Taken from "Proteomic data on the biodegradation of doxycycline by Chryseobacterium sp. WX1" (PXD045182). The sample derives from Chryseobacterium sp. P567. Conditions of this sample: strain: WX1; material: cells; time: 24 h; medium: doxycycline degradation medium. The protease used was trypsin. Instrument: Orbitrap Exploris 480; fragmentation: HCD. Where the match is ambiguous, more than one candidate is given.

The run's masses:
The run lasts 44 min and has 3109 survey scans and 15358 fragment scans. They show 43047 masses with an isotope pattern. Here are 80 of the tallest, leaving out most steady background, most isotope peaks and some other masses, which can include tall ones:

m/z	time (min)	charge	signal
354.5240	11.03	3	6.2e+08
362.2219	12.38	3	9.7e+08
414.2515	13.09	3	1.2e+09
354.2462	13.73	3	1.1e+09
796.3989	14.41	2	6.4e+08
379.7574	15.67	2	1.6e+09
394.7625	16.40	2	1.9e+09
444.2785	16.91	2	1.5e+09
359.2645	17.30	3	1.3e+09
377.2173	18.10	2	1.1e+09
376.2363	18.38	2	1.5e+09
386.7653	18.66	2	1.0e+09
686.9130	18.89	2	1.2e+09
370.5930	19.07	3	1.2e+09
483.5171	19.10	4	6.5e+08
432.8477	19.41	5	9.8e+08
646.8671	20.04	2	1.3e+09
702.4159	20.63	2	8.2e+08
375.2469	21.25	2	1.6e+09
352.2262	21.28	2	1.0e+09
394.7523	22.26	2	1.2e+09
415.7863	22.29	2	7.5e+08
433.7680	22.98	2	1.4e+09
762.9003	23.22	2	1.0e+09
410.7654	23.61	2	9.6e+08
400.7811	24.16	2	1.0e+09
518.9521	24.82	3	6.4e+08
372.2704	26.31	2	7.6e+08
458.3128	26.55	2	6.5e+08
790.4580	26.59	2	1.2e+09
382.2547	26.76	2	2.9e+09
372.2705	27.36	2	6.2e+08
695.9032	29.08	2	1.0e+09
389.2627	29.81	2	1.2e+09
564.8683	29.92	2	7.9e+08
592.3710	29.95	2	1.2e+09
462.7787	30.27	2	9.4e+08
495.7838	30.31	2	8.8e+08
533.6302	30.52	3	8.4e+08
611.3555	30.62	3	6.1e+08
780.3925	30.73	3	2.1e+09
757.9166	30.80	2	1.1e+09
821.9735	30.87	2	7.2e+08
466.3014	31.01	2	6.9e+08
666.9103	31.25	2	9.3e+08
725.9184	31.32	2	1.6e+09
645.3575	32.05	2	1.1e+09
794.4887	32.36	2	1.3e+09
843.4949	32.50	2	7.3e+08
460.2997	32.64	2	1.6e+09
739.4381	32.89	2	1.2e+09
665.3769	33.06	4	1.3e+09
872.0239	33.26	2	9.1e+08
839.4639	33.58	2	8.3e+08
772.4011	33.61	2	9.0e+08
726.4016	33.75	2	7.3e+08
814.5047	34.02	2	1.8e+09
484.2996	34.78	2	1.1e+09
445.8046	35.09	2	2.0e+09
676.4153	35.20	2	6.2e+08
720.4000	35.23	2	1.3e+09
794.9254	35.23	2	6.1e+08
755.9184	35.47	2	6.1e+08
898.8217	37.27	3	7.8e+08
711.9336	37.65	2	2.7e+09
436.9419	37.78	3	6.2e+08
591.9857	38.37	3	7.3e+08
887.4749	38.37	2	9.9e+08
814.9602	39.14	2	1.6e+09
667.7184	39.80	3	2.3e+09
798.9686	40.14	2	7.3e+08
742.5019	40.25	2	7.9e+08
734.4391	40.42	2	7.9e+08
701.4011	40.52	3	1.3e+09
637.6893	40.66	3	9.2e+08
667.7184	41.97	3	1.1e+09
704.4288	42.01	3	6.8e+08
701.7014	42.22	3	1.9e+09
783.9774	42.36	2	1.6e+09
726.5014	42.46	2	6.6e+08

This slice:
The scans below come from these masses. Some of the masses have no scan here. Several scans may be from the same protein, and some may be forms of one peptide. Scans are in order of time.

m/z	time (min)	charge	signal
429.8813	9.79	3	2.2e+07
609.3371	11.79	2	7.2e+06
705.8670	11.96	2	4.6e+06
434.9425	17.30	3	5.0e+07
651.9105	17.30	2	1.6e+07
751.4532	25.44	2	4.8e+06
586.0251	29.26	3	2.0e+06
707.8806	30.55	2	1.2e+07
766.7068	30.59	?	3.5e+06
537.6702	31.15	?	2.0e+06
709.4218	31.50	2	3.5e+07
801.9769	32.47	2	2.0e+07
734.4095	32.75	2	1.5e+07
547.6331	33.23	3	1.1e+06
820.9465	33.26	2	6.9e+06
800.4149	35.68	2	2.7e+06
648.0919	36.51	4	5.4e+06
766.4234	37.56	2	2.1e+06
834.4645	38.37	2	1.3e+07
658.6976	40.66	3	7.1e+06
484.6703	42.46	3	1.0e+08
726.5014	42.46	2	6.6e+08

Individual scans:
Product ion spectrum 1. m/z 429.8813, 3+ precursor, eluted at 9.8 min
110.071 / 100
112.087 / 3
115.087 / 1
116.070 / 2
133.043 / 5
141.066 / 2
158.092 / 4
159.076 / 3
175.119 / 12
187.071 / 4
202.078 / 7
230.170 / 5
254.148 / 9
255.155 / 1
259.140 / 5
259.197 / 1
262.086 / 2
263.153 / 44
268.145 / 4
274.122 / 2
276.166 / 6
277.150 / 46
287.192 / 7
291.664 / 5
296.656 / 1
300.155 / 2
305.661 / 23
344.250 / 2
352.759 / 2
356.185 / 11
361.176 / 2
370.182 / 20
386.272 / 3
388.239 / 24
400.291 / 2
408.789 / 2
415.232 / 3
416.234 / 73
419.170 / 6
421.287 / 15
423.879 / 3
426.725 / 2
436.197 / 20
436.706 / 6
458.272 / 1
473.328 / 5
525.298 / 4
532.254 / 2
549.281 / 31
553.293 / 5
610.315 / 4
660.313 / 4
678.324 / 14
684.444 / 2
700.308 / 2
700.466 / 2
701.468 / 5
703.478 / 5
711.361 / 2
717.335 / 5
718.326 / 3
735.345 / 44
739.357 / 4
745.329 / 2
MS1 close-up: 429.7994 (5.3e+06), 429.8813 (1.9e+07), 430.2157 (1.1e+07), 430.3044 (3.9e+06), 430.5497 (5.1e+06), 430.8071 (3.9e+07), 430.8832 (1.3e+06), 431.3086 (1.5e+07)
Possible sequences:
1) (tmt)-GEHGELC(cam)TR (0.99)
Source protein: AMP-binding protein (EU348_05250, A0A411DJU1, Chryseobacterium indologenes)
What each peak is: 110.071 (imm H), 112.087 (imm R-NH3), 133.043 (imm C(cam)), 158.092 (y1-NH3), 159.076 (internal GE-CO), 175.119 (y1), 187.071 (internal GE), 230.170 (whole tag), 259.140 (y2-NH3), 259.197 (a1), 262.086 (internal C(cam)T), 268.145 (b3-H2O++), 274.122 (internal LC(cam)), 276.166 (y2), 277.150 (b3++), 287.192 (b1), 296.656 (b4-H2O++), 300.155 (internal GEL), 305.661 (b4++), 361.176 (b5-H2O++), 370.182 (b5++), 388.239 (a2), 416.234 (b2), 419.170 (y3-NH3), 423.879 (parent-H2O+++), 426.725 (b6++), 436.197 (y3), 436.706 (y7++), 525.298 (a3), 532.254 (y4-NH3), 549.281 (y4), 553.293 (b3), 610.315 (b4), 660.313 (y5-H2O), 678.324 (y5), 711.361 (a5), 717.335 (y6-H2O), 735.345 (y6), 739.357 (b5)

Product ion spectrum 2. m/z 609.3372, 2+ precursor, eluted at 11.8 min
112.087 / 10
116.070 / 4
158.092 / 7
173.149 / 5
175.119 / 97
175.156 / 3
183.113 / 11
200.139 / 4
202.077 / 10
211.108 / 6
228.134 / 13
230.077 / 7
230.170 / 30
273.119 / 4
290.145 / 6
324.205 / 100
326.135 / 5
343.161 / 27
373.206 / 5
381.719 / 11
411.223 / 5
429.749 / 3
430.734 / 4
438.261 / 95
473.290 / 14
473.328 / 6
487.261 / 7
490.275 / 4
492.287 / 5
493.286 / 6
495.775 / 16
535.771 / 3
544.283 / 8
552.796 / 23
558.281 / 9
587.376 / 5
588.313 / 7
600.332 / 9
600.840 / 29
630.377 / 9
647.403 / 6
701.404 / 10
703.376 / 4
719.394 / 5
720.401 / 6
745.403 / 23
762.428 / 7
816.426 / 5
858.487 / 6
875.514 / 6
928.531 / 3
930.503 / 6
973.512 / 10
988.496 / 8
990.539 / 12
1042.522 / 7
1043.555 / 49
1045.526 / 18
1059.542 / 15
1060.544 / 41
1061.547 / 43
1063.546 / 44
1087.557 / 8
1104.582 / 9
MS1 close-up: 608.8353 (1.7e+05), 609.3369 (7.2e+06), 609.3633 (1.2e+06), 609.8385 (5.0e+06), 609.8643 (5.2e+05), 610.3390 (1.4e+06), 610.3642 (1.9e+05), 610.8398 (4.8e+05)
Possible sequences:
1) LNDIDK(tmt)DR (0.99)
Source protein: DUF4136 domain-containing protein (EG352_09660, A0A1Z3W945, Chryseobacterium indologenes)
What each peak is: 112.087 (imm R-NH3), 158.092 (y1-NH3), 175.119 (y1), 200.139 (a2), 211.108 (b2-NH3), 228.134 (b2), 230.077 (internal ND), 230.170 (whole tag), 273.119 (y2-NH3), 290.145 (y2), 326.135 (b3-NH3), 343.161 (b3), 373.206 (y4-NH3++), 381.719 (y4++), 429.749 (y5-NH3++), 438.261 (y5++), 473.290 (internal DK(tmt)), 487.261 (y6-NH3++), 495.775 (y6++), 544.283 (y7-NH3++), 552.796 (y7++), 600.332 (parent-H2O++), 630.377 (y3-NH3), 647.403 (y3), 701.404 (internal DIDK(tmt)), 745.403 (y4-NH3), 762.428 (y4), 858.487 (y5-NH3), 875.514 (y5), 928.531 (b6), 973.512 (y6-NH3), 990.539 (y6), 1043.555 (b7), 1087.557 (y7-NH3), 1104.582 (y7)

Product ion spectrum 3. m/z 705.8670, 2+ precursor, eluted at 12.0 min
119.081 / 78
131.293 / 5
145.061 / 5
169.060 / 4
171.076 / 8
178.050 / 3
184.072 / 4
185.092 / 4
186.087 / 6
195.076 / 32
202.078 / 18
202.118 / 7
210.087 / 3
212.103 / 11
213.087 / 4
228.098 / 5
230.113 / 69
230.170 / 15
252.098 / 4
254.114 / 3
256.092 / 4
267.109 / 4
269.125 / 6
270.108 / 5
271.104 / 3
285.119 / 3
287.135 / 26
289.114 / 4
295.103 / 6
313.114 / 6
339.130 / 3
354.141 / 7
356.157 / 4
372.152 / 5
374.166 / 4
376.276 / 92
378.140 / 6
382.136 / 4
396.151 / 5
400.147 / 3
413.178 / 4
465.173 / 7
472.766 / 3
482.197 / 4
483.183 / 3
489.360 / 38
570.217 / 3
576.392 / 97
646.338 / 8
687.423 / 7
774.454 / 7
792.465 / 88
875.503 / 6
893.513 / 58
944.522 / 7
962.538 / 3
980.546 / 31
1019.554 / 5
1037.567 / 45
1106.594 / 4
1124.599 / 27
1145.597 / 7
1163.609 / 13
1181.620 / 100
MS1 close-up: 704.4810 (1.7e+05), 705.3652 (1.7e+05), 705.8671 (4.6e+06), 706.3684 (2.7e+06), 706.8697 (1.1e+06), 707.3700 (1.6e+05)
Possible sequences:
1) TQGSGSTSESIK(tmt) (0.99)
Source protein: DNA mismatch repair protein MutS (mutS, A0A411DS10, Chryseobacterium indologenes)
What each peak is: 145.061 (internal GS), 186.087 (internal QG), 202.118 (a2), 212.103 (b2-H2O), 213.087 (b2-NH3), 230.113 (b2), 230.170 (whole tag), 269.125 (b3-H2O), 270.108 (b3-NH3), 287.135 (b3), 289.114 (internal GSGS), 356.157 (b4-H2O), 374.166 (b4), 376.276 (y1), 413.178 (b5-H2O), 489.360 (y2), 576.392 (y3), 646.338 (y11-H2O++), 687.423 (y4-H2O), 774.454 (y5-H2O), 792.465 (y5), 875.503 (y6-H2O), 893.513 (y6), 962.538 (y7-H2O), 980.546 (y7), 1019.554 (y8-H2O), 1037.567 (y8), 1106.594 (y9-H2O), 1124.599 (y9), 1163.609 (y10-H2O), 1181.620 (y10)

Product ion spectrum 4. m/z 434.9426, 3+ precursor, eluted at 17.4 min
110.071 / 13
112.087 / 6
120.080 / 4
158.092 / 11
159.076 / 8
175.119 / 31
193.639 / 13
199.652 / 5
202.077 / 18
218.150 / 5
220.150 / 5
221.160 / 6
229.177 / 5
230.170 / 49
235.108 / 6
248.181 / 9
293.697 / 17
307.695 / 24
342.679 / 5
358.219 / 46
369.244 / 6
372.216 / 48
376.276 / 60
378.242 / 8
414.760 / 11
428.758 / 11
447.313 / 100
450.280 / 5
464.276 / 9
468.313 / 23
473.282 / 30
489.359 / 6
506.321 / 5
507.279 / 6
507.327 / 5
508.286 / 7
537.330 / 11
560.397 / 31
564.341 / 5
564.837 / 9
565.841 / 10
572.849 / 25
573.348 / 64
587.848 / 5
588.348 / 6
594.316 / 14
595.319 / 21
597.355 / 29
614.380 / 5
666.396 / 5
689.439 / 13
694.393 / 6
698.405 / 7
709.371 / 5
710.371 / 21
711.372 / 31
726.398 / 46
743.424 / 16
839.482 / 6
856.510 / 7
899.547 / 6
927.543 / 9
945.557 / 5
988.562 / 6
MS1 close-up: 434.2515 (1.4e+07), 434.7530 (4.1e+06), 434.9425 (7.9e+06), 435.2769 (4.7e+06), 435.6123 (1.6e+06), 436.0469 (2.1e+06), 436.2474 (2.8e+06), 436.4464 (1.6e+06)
Possible sequences:
1) (tmt)-RVEEIAK(tmt) (0.85)
2) (tmt)-RLDEIAK(tmt) (0.15)
Source protein: D-alanine--D-alanine ligase (ddl, A0A411DPG0, Chryseobacterium indologenes)
What each peak is under the best match: 112.087 (imm R-NH3), 193.639 (b1++), 230.170 (whole tag), 307.695 (b3++), 372.216 (b4++), 376.276 (y1), 428.758 (b5++), 447.313 (y2), 464.276 (b6++), 468.313 (b2-NH3), 560.397 (y3), 597.355 (b3-NH3), 614.380 (b3), 689.439 (y4), 726.398 (b4-NH3), 743.424 (b4), 839.482 (b5-NH3), 856.510 (b5), 899.547 (y6-H2O), 927.543 (b6)

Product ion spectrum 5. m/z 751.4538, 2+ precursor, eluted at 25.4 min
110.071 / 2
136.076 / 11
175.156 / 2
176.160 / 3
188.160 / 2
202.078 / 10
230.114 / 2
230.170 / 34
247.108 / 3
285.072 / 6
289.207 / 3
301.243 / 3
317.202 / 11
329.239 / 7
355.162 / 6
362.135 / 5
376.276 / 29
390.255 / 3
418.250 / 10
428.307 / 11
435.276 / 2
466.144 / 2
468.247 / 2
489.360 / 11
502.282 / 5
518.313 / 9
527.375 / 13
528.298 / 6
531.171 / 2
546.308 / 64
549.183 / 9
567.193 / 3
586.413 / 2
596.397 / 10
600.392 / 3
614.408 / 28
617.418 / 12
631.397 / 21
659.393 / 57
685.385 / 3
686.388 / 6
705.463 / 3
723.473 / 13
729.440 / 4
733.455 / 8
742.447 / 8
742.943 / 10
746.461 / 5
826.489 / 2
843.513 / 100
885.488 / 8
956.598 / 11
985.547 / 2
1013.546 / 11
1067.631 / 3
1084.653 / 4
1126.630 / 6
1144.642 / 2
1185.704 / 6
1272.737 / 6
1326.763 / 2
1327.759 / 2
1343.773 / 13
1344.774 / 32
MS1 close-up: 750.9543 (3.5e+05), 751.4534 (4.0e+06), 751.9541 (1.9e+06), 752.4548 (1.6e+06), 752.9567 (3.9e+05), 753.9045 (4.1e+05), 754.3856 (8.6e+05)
Possible sequences:
1) (tmt)-STQIPEQIK(tmt) (0.80)
2) (tmt)-STQLPEQIK(tmt) (0.15)
Source protein: DNA mismatch repair protein MutS (mutS, A0A411DS10, Chryseobacterium indologenes)
What each peak is under the best match: 230.114 (internal TQ), 230.170 (whole tag), 289.207 (a1), 317.202 (b1), 355.162 (internal PEQ), 376.276 (y1), 390.255 (a2), 418.250 (b2), 468.247 (internal QIPE), 489.360 (y2), 518.313 (a3), 528.298 (b3-H2O), 546.308 (b3), 600.392 (y3-NH3), 617.418 (y3), 631.397 (a4), 659.393 (b4), 729.440 (y4-NH3), 742.447 (parent-H2O++), 742.943 (parent-NH3++), 746.461 (y4), 826.489 (y5-NH3), 843.513 (y5), 885.488 (b6), 956.598 (y6), 985.547 (a7), 1013.546 (b7), 1067.631 (y7-NH3), 1084.653 (y7), 1126.630 (b8), 1185.704 (y8)

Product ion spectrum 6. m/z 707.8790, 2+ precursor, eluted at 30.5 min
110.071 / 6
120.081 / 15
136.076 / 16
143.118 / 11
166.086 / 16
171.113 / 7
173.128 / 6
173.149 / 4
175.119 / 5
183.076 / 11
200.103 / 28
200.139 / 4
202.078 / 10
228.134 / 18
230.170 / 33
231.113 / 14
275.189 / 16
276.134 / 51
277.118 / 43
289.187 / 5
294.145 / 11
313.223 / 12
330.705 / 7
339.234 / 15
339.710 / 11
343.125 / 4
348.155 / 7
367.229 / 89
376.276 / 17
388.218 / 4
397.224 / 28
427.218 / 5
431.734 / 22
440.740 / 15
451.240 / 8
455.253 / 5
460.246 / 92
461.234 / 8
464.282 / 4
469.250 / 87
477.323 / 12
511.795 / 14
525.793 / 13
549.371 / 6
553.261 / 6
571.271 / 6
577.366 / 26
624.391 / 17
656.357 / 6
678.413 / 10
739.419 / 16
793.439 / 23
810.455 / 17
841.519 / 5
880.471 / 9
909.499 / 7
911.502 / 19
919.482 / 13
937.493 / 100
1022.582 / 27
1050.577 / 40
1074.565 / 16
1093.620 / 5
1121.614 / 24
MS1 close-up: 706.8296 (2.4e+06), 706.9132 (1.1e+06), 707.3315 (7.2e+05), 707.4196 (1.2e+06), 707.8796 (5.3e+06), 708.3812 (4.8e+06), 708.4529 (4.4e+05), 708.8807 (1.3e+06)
Possible sequences:
1) (tmt)-HPLTDSGLAQF (0.99)
Source protein: Probable transaldolase (fsa, A0A1Z3W122, Chryseobacterium indologenes)
What each peak is: 110.071 (imm H), 120.081 (imm F), 143.118 (internal GL-CO), 166.086 (y1), 171.113 (internal GL), 200.103 (internal AQ), 230.170 (whole tag), 276.134 (y2-H2O), 277.118 (y2-NH3), 294.145 (y2), 339.234 (a1), 348.155 (y3-NH3), 367.229 (b1), 388.218 (b5-H2O++), 397.224 (b5++), 427.218 (internal PLTD), 431.734 (b6-H2O++), 440.740 (b6++), 460.246 (b7-H2O++), 464.282 (b2), 469.250 (b7++), 525.793 (b8++), 549.371 (a3), 571.271 (internal PLTDSG), 577.366 (b3), 678.413 (b4), 793.439 (b5), 880.471 (b6), 909.499 (a7), 919.482 (b7-H2O), 937.493 (b7), 1022.582 (a8), 1050.577 (b8), 1093.620 (a9), 1121.614 (b9)

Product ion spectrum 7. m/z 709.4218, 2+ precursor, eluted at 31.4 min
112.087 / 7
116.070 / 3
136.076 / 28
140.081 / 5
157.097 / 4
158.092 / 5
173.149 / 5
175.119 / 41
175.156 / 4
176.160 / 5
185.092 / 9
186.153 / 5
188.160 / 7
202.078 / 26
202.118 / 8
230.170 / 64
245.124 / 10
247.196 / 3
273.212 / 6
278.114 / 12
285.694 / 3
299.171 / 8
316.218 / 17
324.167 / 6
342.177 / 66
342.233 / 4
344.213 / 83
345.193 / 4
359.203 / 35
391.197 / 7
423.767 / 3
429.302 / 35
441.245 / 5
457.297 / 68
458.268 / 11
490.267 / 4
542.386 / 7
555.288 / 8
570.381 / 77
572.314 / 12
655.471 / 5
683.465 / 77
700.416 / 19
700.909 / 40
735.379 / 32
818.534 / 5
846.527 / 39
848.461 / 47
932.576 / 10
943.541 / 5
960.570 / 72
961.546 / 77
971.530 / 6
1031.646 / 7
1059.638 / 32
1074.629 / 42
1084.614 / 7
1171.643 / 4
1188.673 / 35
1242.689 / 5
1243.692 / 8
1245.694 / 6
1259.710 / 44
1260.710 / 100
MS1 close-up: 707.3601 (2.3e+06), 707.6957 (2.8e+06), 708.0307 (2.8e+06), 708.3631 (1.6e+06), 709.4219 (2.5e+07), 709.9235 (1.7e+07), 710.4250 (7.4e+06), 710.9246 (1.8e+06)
Possible sequences:
1) (tmt)-NIIIYNVPSR (0.99)
Source protein: 4-hydroxy-tetrahydrodipicolinate synthase (dapA, A0A1Z3W8C1, Chryseobacterium indologenes)
What each peak is: 112.087 (imm R-NH3), 136.076 (imm Y), 157.097 (internal PS-CO), 158.092 (y1-NH3), 175.119 (y1), 185.092 (internal PS), 230.170 (whole tag), 245.124 (y2-NH3), 278.114 (internal YN), 316.218 (a1), 342.177 (y3-NH3), 344.213 (b1), 359.203 (y3), 391.197 (internal IYN), 429.302 (a2), 441.245 (y4-NH3), 457.297 (b2), 458.268 (y4), 490.267 (internal IYNV), 542.386 (a3), 555.288 (y5-NH3), 570.381 (b3), 572.314 (y5), 655.471 (a4), 683.465 (b4), 700.416 (parent-H2O++), 700.909 (parent-NH3++), 735.379 (y6), 818.534 (a5), 846.527 (b5), 848.461 (y7), 932.576 (a6), 943.541 (b6-NH3), 960.570 (b6), 961.546 (y8), 1031.646 (a7), 1059.638 (b7), 1074.629 (y9)

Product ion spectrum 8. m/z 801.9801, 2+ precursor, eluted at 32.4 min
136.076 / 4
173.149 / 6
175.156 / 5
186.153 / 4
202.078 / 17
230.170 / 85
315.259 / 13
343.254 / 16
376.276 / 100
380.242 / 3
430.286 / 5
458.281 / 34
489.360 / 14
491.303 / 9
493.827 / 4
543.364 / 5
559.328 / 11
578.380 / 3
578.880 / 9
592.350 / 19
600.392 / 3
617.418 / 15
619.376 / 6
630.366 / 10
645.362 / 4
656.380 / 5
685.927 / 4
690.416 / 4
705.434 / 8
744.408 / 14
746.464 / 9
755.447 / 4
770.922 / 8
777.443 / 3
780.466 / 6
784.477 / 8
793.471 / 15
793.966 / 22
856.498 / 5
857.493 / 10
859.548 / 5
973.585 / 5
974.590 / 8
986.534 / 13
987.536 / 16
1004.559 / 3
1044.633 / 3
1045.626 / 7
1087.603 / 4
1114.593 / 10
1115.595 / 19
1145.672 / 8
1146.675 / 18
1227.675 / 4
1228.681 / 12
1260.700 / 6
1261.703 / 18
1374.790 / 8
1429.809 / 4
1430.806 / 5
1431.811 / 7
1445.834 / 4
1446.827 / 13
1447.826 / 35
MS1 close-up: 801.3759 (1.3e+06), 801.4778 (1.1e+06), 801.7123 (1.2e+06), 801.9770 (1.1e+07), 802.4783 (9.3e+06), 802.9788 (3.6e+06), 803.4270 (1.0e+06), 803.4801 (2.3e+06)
Possible sequences:
1) (tmt)-IDTANLEQIK(tmt) (0.99)
Source protein: Probable transaldolase (fsa, A0A1Z3W122, Chryseobacterium indologenes)
What each peak is: 230.170 (whole tag), 315.259 (a1), 343.254 (b1), 376.276 (y1), 430.286 (a2), 458.281 (b2), 489.360 (y2), 559.328 (b3), 600.392 (y3-NH3), 617.418 (y3), 630.366 (b4), 744.408 (b5), 746.464 (y4), 793.471 (parent-NH3++), 793.966 (parent-NH3++ M+1), 857.493 (b6), 859.548 (y5), 973.585 (y6), 986.534 (b7), 987.536 (b7 M+1), 1044.633 (y7), 1114.593 (b8), 1145.672 (y8), 1227.675 (b9), 1260.700 (y9)

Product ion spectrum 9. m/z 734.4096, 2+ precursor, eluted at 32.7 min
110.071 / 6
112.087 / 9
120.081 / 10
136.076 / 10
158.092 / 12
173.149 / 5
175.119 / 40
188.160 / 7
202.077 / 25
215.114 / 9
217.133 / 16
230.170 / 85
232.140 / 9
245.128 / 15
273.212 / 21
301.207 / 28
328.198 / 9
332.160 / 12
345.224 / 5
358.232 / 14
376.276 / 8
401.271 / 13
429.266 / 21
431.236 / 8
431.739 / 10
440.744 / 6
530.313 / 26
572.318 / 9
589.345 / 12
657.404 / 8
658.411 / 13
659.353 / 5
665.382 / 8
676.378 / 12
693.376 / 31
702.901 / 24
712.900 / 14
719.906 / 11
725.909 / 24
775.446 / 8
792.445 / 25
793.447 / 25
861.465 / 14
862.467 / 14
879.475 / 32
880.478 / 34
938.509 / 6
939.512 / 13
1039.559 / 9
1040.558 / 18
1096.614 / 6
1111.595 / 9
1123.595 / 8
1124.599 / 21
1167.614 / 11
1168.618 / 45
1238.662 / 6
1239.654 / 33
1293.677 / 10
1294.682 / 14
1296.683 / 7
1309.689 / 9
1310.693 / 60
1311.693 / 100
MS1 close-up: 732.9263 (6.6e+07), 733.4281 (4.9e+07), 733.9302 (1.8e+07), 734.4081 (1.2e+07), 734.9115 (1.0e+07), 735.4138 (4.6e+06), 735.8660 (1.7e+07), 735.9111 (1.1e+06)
Possible sequences:
1) (tmt)-AGATYVSPFLGR (0.99)
Source protein: Probable transaldolase (fsa, A0A1Z3W122, Chryseobacterium indologenes)
What each peak is: 112.087 (imm R-NH3), 120.081 (imm F), 136.076 (imm Y), 158.092 (y1-NH3), 175.119 (y1), 215.114 (y2-NH3), 230.170 (whole tag), 232.140 (y2), 273.212 (a1), 301.207 (b1), 328.198 (y3-NH3), 332.160 (internal SPF), 345.224 (y3), 358.232 (b2), 401.271 (a3), 429.266 (b3), 530.313 (b4), 572.318 (y5-NH3), 589.345 (y5), 659.353 (y6-NH3), 665.382 (a5), 676.378 (y6), 693.376 (b5), 775.446 (y7), 792.445 (b6), 793.447 (b6 M+1), 861.465 (b7-H2O), 862.467 (b7-H2O M+1), 879.475 (b7), 880.478 (b7 M+1), 938.509 (y8), 1039.559 (y9), 1123.595 (b9), 1167.614 (y11)

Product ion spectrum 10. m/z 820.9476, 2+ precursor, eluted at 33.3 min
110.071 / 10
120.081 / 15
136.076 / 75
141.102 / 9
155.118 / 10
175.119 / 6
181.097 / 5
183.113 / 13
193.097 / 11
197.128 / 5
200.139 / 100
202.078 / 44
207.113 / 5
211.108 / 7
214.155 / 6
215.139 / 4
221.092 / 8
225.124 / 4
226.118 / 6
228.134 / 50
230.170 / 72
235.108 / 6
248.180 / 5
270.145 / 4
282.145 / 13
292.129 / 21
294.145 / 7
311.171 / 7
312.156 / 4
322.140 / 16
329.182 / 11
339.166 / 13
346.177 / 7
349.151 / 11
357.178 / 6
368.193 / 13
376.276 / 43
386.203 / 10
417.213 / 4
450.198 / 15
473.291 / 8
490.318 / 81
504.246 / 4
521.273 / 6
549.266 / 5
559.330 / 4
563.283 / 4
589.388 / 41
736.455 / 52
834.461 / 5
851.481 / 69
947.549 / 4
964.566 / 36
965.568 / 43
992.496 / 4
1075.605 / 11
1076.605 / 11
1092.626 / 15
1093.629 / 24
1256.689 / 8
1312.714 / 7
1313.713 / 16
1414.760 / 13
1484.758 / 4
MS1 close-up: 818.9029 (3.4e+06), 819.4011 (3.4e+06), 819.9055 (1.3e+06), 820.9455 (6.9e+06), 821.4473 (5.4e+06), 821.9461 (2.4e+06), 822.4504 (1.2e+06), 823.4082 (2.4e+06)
Possible sequences:
1) NITGYQIDFVNK(tmt) (0.99)
Source protein: M1 family peptidase (EU348_06215, A0A411DKA6, Chryseobacterium indologenes)
What each peak is: 120.081 (imm F), 136.076 (imm Y), 193.097 (internal GY-CO), 197.128 (internal IT-H2O), 200.139 (a2), 211.108 (b2-NH3), 215.139 (internal IT), 221.092 (internal GY), 228.134 (b2), 230.170 (whole tag), 292.129 (internal YQ), 311.171 (b3-H2O), 312.156 (b3-NH3), 322.140 (internal TGY), 329.182 (b3), 349.151 (internal GYQ), 357.178 (internal QID), 368.193 (b4-H2O), 376.276 (y1), 386.203 (b4), 450.198 (internal TGYQ), 473.291 (y2-NH3), 490.318 (y2), 504.246 (internal QIDF), 521.273 (a5), 549.266 (b5), 589.388 (y3), 736.455 (y4), 834.461 (y5-NH3), 851.481 (y5), 964.566 (y6), 965.568 (y6 M+1), 1075.605 (y7-NH3), 1076.605 (y7-NH3 M+1), 1092.626 (y7), 1312.714 (y9)

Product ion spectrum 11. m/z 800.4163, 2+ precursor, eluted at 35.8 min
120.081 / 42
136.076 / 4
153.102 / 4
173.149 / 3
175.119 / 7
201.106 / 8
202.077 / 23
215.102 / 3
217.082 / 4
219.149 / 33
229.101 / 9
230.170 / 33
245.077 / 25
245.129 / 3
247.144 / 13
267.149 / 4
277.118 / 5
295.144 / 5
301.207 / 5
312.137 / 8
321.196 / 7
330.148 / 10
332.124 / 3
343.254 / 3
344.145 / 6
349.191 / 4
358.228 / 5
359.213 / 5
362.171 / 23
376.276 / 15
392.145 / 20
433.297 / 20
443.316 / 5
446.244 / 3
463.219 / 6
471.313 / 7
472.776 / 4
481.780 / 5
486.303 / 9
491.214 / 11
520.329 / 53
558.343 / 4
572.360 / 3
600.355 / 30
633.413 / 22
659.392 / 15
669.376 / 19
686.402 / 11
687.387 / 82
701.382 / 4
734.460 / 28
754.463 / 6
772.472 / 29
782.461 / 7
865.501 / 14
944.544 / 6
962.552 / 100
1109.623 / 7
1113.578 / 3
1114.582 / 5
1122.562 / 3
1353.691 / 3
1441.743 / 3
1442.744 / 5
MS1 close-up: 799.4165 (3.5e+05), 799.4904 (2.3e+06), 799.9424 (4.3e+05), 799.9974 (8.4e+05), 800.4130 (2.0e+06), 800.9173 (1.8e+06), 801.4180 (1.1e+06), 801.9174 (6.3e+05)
Possible sequences:
1) FVDEFPMTISGK(tmt) (0.99)
Source protein: AMP-binding protein (EU348_05250, A0A411DJU1, Chryseobacterium indologenes)
What each peak is: 120.081 (imm F), 201.106 (internal PM-CO), 215.102 (internal VD), 217.082 (internal DE-CO), 219.149 (a2), 229.101 (internal PM), 230.170 (whole tag), 245.077 (internal DE), 245.129 (internal FP), 247.144 (b2), 277.118 (internal EF), 312.137 (internal PMT-H2O), 330.148 (internal PMT), 344.145 (internal VDE), 362.171 (b3), 376.276 (y1), 392.145 (internal DEF), 433.297 (y2), 463.219 (a4), 472.776 (y7-H2O++), 481.780 (y7++), 491.214 (b4), 520.329 (y3), 633.413 (y4), 734.460 (y5), 865.501 (y6), 944.544 (y7-H2O), 962.552 (y7), 1109.623 (y8), 1353.691 (y10)

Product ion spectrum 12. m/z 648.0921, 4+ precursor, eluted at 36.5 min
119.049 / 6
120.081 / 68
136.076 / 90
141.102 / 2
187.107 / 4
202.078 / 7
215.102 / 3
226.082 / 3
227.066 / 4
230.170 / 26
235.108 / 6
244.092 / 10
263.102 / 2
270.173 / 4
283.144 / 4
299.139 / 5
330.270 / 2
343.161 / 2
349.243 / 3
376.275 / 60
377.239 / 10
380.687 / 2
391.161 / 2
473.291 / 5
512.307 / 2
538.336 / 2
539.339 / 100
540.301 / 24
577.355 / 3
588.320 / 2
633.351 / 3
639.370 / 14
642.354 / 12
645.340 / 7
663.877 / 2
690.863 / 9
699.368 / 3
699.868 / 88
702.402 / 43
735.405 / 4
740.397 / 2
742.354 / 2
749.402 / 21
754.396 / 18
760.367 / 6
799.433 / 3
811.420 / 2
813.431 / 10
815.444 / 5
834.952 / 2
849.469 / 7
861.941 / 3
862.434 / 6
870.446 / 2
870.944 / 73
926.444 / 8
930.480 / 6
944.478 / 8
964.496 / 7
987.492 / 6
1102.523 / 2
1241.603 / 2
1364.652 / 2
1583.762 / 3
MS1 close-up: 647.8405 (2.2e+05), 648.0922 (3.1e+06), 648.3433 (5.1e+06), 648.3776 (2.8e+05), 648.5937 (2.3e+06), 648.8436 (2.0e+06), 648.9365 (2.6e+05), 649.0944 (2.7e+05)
Possible sequences:
1) (tmt)-FYVDGDK(tmt)DVQDFYYK(tmt) (0.99)
Source protein: M1 family peptidase (EU348_06215, A0A411DKA6, Chryseobacterium indologenes)
What each peak is: 120.081 (imm F), 136.076 (imm Y), 187.107 (internal VD-CO), 215.102 (internal VD), 230.170 (whole tag), 235.108 (internal DF-CO), 244.092 (internal QD), 263.102 (internal DF), 270.173 (y2++), 343.161 (internal DVQ), 349.243 (a1), 376.275 (y1), 377.239 (b1), 391.161 (internal QDF), 473.291 (internal DK(tmt)), 512.307 (a2), 539.339 (y2), 540.301 (b2), 588.320 (internal DK(tmt)D), 633.351 (b7-H2O++), 639.370 (b3), 642.354 (b7++), 645.340 (internal DGDK(tmt)), 690.863 (b8-H2O++), 699.868 (b8++), 702.402 (y3), 740.397 (b9-H2O++), 749.402 (b9++), 754.396 (b4), 811.420 (b5), 813.431 (b10++), 849.469 (y4), 861.941 (b11-H2O++), 862.434 (b11-NH3++), 870.944 (b11++), 926.444 (b6), 944.478 (b12++), 964.496 (y5)

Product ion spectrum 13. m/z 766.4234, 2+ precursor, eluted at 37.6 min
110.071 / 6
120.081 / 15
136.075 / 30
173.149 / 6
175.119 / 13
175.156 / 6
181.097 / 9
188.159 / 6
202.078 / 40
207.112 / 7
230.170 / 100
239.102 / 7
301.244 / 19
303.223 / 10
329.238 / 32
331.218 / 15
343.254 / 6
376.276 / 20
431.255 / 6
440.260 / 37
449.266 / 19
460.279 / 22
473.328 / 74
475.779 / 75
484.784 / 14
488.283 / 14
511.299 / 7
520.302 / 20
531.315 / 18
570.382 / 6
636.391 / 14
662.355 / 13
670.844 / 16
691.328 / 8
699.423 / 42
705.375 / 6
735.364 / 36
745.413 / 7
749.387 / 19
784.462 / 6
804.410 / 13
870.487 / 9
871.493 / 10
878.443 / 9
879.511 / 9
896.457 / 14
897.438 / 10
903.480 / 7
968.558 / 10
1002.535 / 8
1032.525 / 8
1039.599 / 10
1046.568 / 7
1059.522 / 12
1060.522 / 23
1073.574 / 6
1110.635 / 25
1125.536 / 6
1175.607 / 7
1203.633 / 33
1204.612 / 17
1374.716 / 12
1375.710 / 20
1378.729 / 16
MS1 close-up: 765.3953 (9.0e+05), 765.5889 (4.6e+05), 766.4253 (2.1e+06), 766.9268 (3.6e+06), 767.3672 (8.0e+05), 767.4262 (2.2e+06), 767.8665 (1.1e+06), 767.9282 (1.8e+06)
Possible sequences:
1) (tmt)-VMAMSFYPK(tmt) (0.99)
Source protein: M1 family peptidase (EU348_06215, A0A411DKA6, Chryseobacterium indologenes)
What each peak is: 120.081 (imm F), 136.075 (imm Y), 230.170 (whole tag), 301.244 (a1), 329.238 (b1), 376.276 (y1), 460.279 (b2), 473.328 (y2), 531.315 (b3), 636.391 (y3), 662.355 (b4), 749.387 (b5), 870.487 (y5), 871.493 (y5 M+1), 878.443 (b6-H2O), 896.457 (b6), 1059.522 (b7)

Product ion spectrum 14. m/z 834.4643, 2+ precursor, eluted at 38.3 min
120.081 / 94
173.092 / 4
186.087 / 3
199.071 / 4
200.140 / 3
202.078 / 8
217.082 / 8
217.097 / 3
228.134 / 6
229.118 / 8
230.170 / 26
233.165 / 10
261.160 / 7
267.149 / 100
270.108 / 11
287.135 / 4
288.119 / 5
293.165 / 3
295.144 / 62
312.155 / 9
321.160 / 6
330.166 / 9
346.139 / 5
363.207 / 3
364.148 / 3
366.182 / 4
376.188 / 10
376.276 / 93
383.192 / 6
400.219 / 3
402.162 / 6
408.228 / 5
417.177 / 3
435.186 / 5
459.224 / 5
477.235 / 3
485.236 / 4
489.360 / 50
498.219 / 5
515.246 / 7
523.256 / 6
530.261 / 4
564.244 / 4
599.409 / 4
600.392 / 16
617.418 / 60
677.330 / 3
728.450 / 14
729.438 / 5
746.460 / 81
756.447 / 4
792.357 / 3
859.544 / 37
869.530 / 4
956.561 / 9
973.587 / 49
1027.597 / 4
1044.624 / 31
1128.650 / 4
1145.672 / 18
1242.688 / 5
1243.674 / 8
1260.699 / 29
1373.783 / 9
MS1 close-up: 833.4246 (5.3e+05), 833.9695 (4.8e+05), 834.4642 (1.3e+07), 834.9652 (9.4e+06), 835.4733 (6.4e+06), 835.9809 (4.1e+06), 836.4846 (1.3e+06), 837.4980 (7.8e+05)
Relative to scan 8, this peptide measures about 64.97 Da heavier. Recurring here: scan 8's y2, y3, y4, y5, y6, y7, y8 and y9. Shifted by that mass: scan 8's b1 to 408.228 (b3 here), b2 to 523.256 (b4 here).
Possible sequences:
1) FFIDTANLEQIK(tmt) (0.99)
Source protein: Probable transaldolase (fsa, A0A1Z3W122, Chryseobacterium indologenes)
What each peak is: 120.081 (imm F), 173.092 (internal TA), 186.087 (internal AN), 199.071 (internal DT-H2O), 200.140 (internal NL-CO), 217.082 (internal DT), 228.134 (internal NL), 229.118 (internal ID), 230.170 (whole tag), 233.165 (internal FI-CO), 261.160 (internal FI), 267.149 (a2), 270.108 (internal DTA-H2O), 287.135 (internal TAN), 288.119 (internal DTA), 295.144 (b2), 312.155 (internal IDT-H2O), 330.166 (internal IDT), 376.188 (internal FID), 376.276 (y1), 400.219 (internal TANL), 402.162 (internal DTAN), 408.228 (b3), 477.235 (internal FIDT), 485.236 (internal NLEQ), 489.360 (y2), 523.256 (b4), 599.409 (y3-H2O), 600.392 (y3-NH3), 617.418 (y3), 677.330 (b6-H2O), 728.450 (y4-H2O), 729.438 (y4-NH3), 746.460 (y4), 792.357 (b7-NH3), 859.544 (y5), 956.561 (y6-NH3), 973.587 (y6), 1027.597 (y7-NH3), 1044.624 (y7), 1128.650 (y8-NH3), 1145.672 (y8), 1242.688 (y9-H2O), 1243.674 (y9-NH3), 1260.699 (y9), 1373.783 (y10)

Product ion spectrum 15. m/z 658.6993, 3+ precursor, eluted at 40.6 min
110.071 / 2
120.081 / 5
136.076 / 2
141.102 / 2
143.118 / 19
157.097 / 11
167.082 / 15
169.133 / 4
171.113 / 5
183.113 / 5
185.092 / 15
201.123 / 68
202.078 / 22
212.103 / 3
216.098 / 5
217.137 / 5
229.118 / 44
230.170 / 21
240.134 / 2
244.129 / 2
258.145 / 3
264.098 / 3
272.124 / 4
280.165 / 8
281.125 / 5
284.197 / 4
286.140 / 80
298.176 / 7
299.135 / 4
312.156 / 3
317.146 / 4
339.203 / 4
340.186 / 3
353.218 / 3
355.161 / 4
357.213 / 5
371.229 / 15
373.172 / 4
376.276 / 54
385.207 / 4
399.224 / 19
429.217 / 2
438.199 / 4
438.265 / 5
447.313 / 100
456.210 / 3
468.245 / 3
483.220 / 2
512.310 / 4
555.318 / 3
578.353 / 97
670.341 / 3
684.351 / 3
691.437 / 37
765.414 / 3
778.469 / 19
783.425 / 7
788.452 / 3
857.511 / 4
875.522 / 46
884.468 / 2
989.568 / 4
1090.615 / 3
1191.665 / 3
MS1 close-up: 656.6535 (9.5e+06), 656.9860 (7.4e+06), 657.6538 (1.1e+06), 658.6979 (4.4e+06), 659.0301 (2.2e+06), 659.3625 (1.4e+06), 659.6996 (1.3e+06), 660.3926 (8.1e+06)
Possible sequences:
1) DLGILDGVTTNPSLMAK(tmt) (0.99)
Source protein: Probable transaldolase (fsa, A0A1Z3W122, Chryseobacterium indologenes)
What each peak is: 143.118 (internal LG-CO), 157.097 (internal GV), 167.082 (internal PS-H2O), 171.113 (internal LG), 185.092 (internal PS), 201.123 (a2), 212.103 (internal NP), 216.098 (internal TN), 229.118 (b2), 230.170 (whole tag), 258.145 (a3), 272.124 (internal DGV), 280.165 (internal PSL-H2O), 281.125 (internal NPS-H2O), 284.197 (internal LGI), 286.140 (b3), 298.176 (internal PSL), 299.135 (internal NPS), 317.146 (internal TTN), 371.229 (a4), 373.172 (internal DGVT), 376.276 (y1), 385.207 (internal LDGV), 399.224 (b4), 429.217 (internal PSLM), 438.265 (y6++), 447.313 (y2), 512.310 (b5), 578.353 (y3), 684.351 (b7), 691.437 (y4), 765.414 (b8-H2O), 778.469 (y5), 783.425 (b8), 857.511 (y6-H2O), 875.522 (y6), 884.468 (b9), 989.568 (y7), 1090.615 (y8), 1191.665 (y9)

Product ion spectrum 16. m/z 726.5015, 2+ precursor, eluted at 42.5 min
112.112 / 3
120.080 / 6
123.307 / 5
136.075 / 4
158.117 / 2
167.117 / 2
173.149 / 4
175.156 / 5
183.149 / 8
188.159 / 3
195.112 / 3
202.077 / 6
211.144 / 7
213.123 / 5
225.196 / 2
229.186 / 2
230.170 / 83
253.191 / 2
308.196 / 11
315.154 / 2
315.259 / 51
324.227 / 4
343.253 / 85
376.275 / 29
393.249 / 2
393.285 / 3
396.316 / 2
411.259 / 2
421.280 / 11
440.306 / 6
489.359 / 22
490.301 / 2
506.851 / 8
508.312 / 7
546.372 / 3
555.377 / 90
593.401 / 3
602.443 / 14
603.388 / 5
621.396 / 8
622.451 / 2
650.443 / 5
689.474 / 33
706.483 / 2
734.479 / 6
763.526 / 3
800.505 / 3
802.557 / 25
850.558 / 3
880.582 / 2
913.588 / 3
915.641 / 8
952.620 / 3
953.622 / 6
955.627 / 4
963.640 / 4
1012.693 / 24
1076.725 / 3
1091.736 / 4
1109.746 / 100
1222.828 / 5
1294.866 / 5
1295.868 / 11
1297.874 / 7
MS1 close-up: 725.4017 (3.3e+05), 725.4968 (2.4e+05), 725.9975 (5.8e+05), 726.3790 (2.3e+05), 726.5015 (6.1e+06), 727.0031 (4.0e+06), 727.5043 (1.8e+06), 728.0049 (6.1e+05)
Possible sequences:
1) (tmt)-LPPILSLLK(tmt) (0.99)
Source protein: Probable transaldolase (fsa, A0A1Z3W122, Chryseobacterium indologenes)
What each peak is: 167.117 (internal PP-CO), 183.149 (internal PI-CO), 195.112 (internal PP), 211.144 (internal PI), 230.170 (whole tag), 308.196 (internal PPI), 315.259 (a1), 324.227 (internal PIL), 343.253 (b1), 376.275 (y1), 411.259 (internal PILS), 421.280 (internal PPIL), 440.306 (b2), 489.359 (y2), 506.851 (y7++), 508.312 (internal PPILS), 546.372 (y8-H2O++), 555.377 (y8++), 602.443 (y3), 621.396 (internal PPILSL), 622.451 (a4), 650.443 (b4), 689.474 (y4), 763.526 (b5), 802.557 (y5), 850.558 (b6), 915.641 (y6), 963.640 (b7), 1012.693 (y7), 1076.725 (b8), 1091.736 (y8-H2O), 1109.746 (y8)

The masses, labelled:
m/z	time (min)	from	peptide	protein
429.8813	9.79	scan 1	(tmt)-GEHGELC(cam)TR	AMP-binding protein (A0A411DJU1)
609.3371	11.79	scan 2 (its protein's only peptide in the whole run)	LNDIDK(tmt)DR	DUF4136 domain-containing protein (A0A1Z3W945) (rests on one peptide)
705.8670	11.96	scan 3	TQGSGSTSESIK(tmt)	mutS
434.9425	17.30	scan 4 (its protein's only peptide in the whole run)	(tmt)-RVEEIAK(tmt)	ddl (rests on one peptide)
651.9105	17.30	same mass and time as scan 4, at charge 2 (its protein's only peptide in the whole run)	(tmt)-RVEEIAK(tmt)	ddl (rests on one peptide)
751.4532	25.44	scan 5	(tmt)-STQIPEQIK(tmt) (I or L uncertain)	mutS
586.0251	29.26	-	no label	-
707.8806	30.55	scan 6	(tmt)-HPLTDSGLAQF	fsa
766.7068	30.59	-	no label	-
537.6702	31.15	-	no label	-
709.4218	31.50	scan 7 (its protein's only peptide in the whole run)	(tmt)-NIIIYNVPSR	dapA (rests on one peptide)
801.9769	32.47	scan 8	(tmt)-IDTANLEQIK(tmt)	fsa
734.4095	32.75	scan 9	(tmt)-AGATYVSPFLGR	fsa
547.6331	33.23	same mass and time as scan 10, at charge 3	NITGYQIDFVNK(tmt)	M1 family peptidase (A0A411DKA6)
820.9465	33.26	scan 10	NITGYQIDFVNK(tmt)	M1 family peptidase (A0A411DKA6)
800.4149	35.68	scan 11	FVDEFPMTISGK(tmt)	AMP-binding protein (A0A411DJU1)
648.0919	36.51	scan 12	(tmt)-FYVDGDK(tmt)DVQDFYYK(tmt)	M1 family peptidase (A0A411DKA6)
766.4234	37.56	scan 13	(tmt)-VMAMSFYPK(tmt)	M1 family peptidase (A0A411DKA6)
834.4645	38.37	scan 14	FFIDTANLEQIK(tmt)	fsa
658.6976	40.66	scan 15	DLGILDGVTTNPSLMAK(tmt)	fsa
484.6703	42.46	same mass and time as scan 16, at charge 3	(tmt)-LPPILSLLK(tmt)	fsa
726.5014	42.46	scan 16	(tmt)-LPPILSLLK(tmt)	fsa

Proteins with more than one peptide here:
- Scans 1 and 11: 2 peptides of AMP-binding protein (EU348_05250, A0A411DJU1, Chryseobacterium indologenes). These scans cover residues 376-384 and 508-519 of its 541 residues.
- Scans 3 and 5: 2 peptides of DNA mismatch repair protein MutS (mutS, A0A411DS10, Chryseobacterium indologenes). These scans cover residues 178-186 and 800-811 of its 863 residues.
- Scans 6, 8, 9, 14, 15 and 16: 6 peptides of Probable transaldolase (fsa, A0A1Z3W122, Chryseobacterium indologenes). These scans cover residues 3-14, 18-34, 125-136 and 190-209 of its 217 residues.
- Scans 10, 12 and 13: 3 peptides of M1 family peptidase (EU348_06215, A0A411DKA6, Chryseobacterium indologenes). These scans cover residues 348-356, 629-643 and 677-688 of its 795 residues.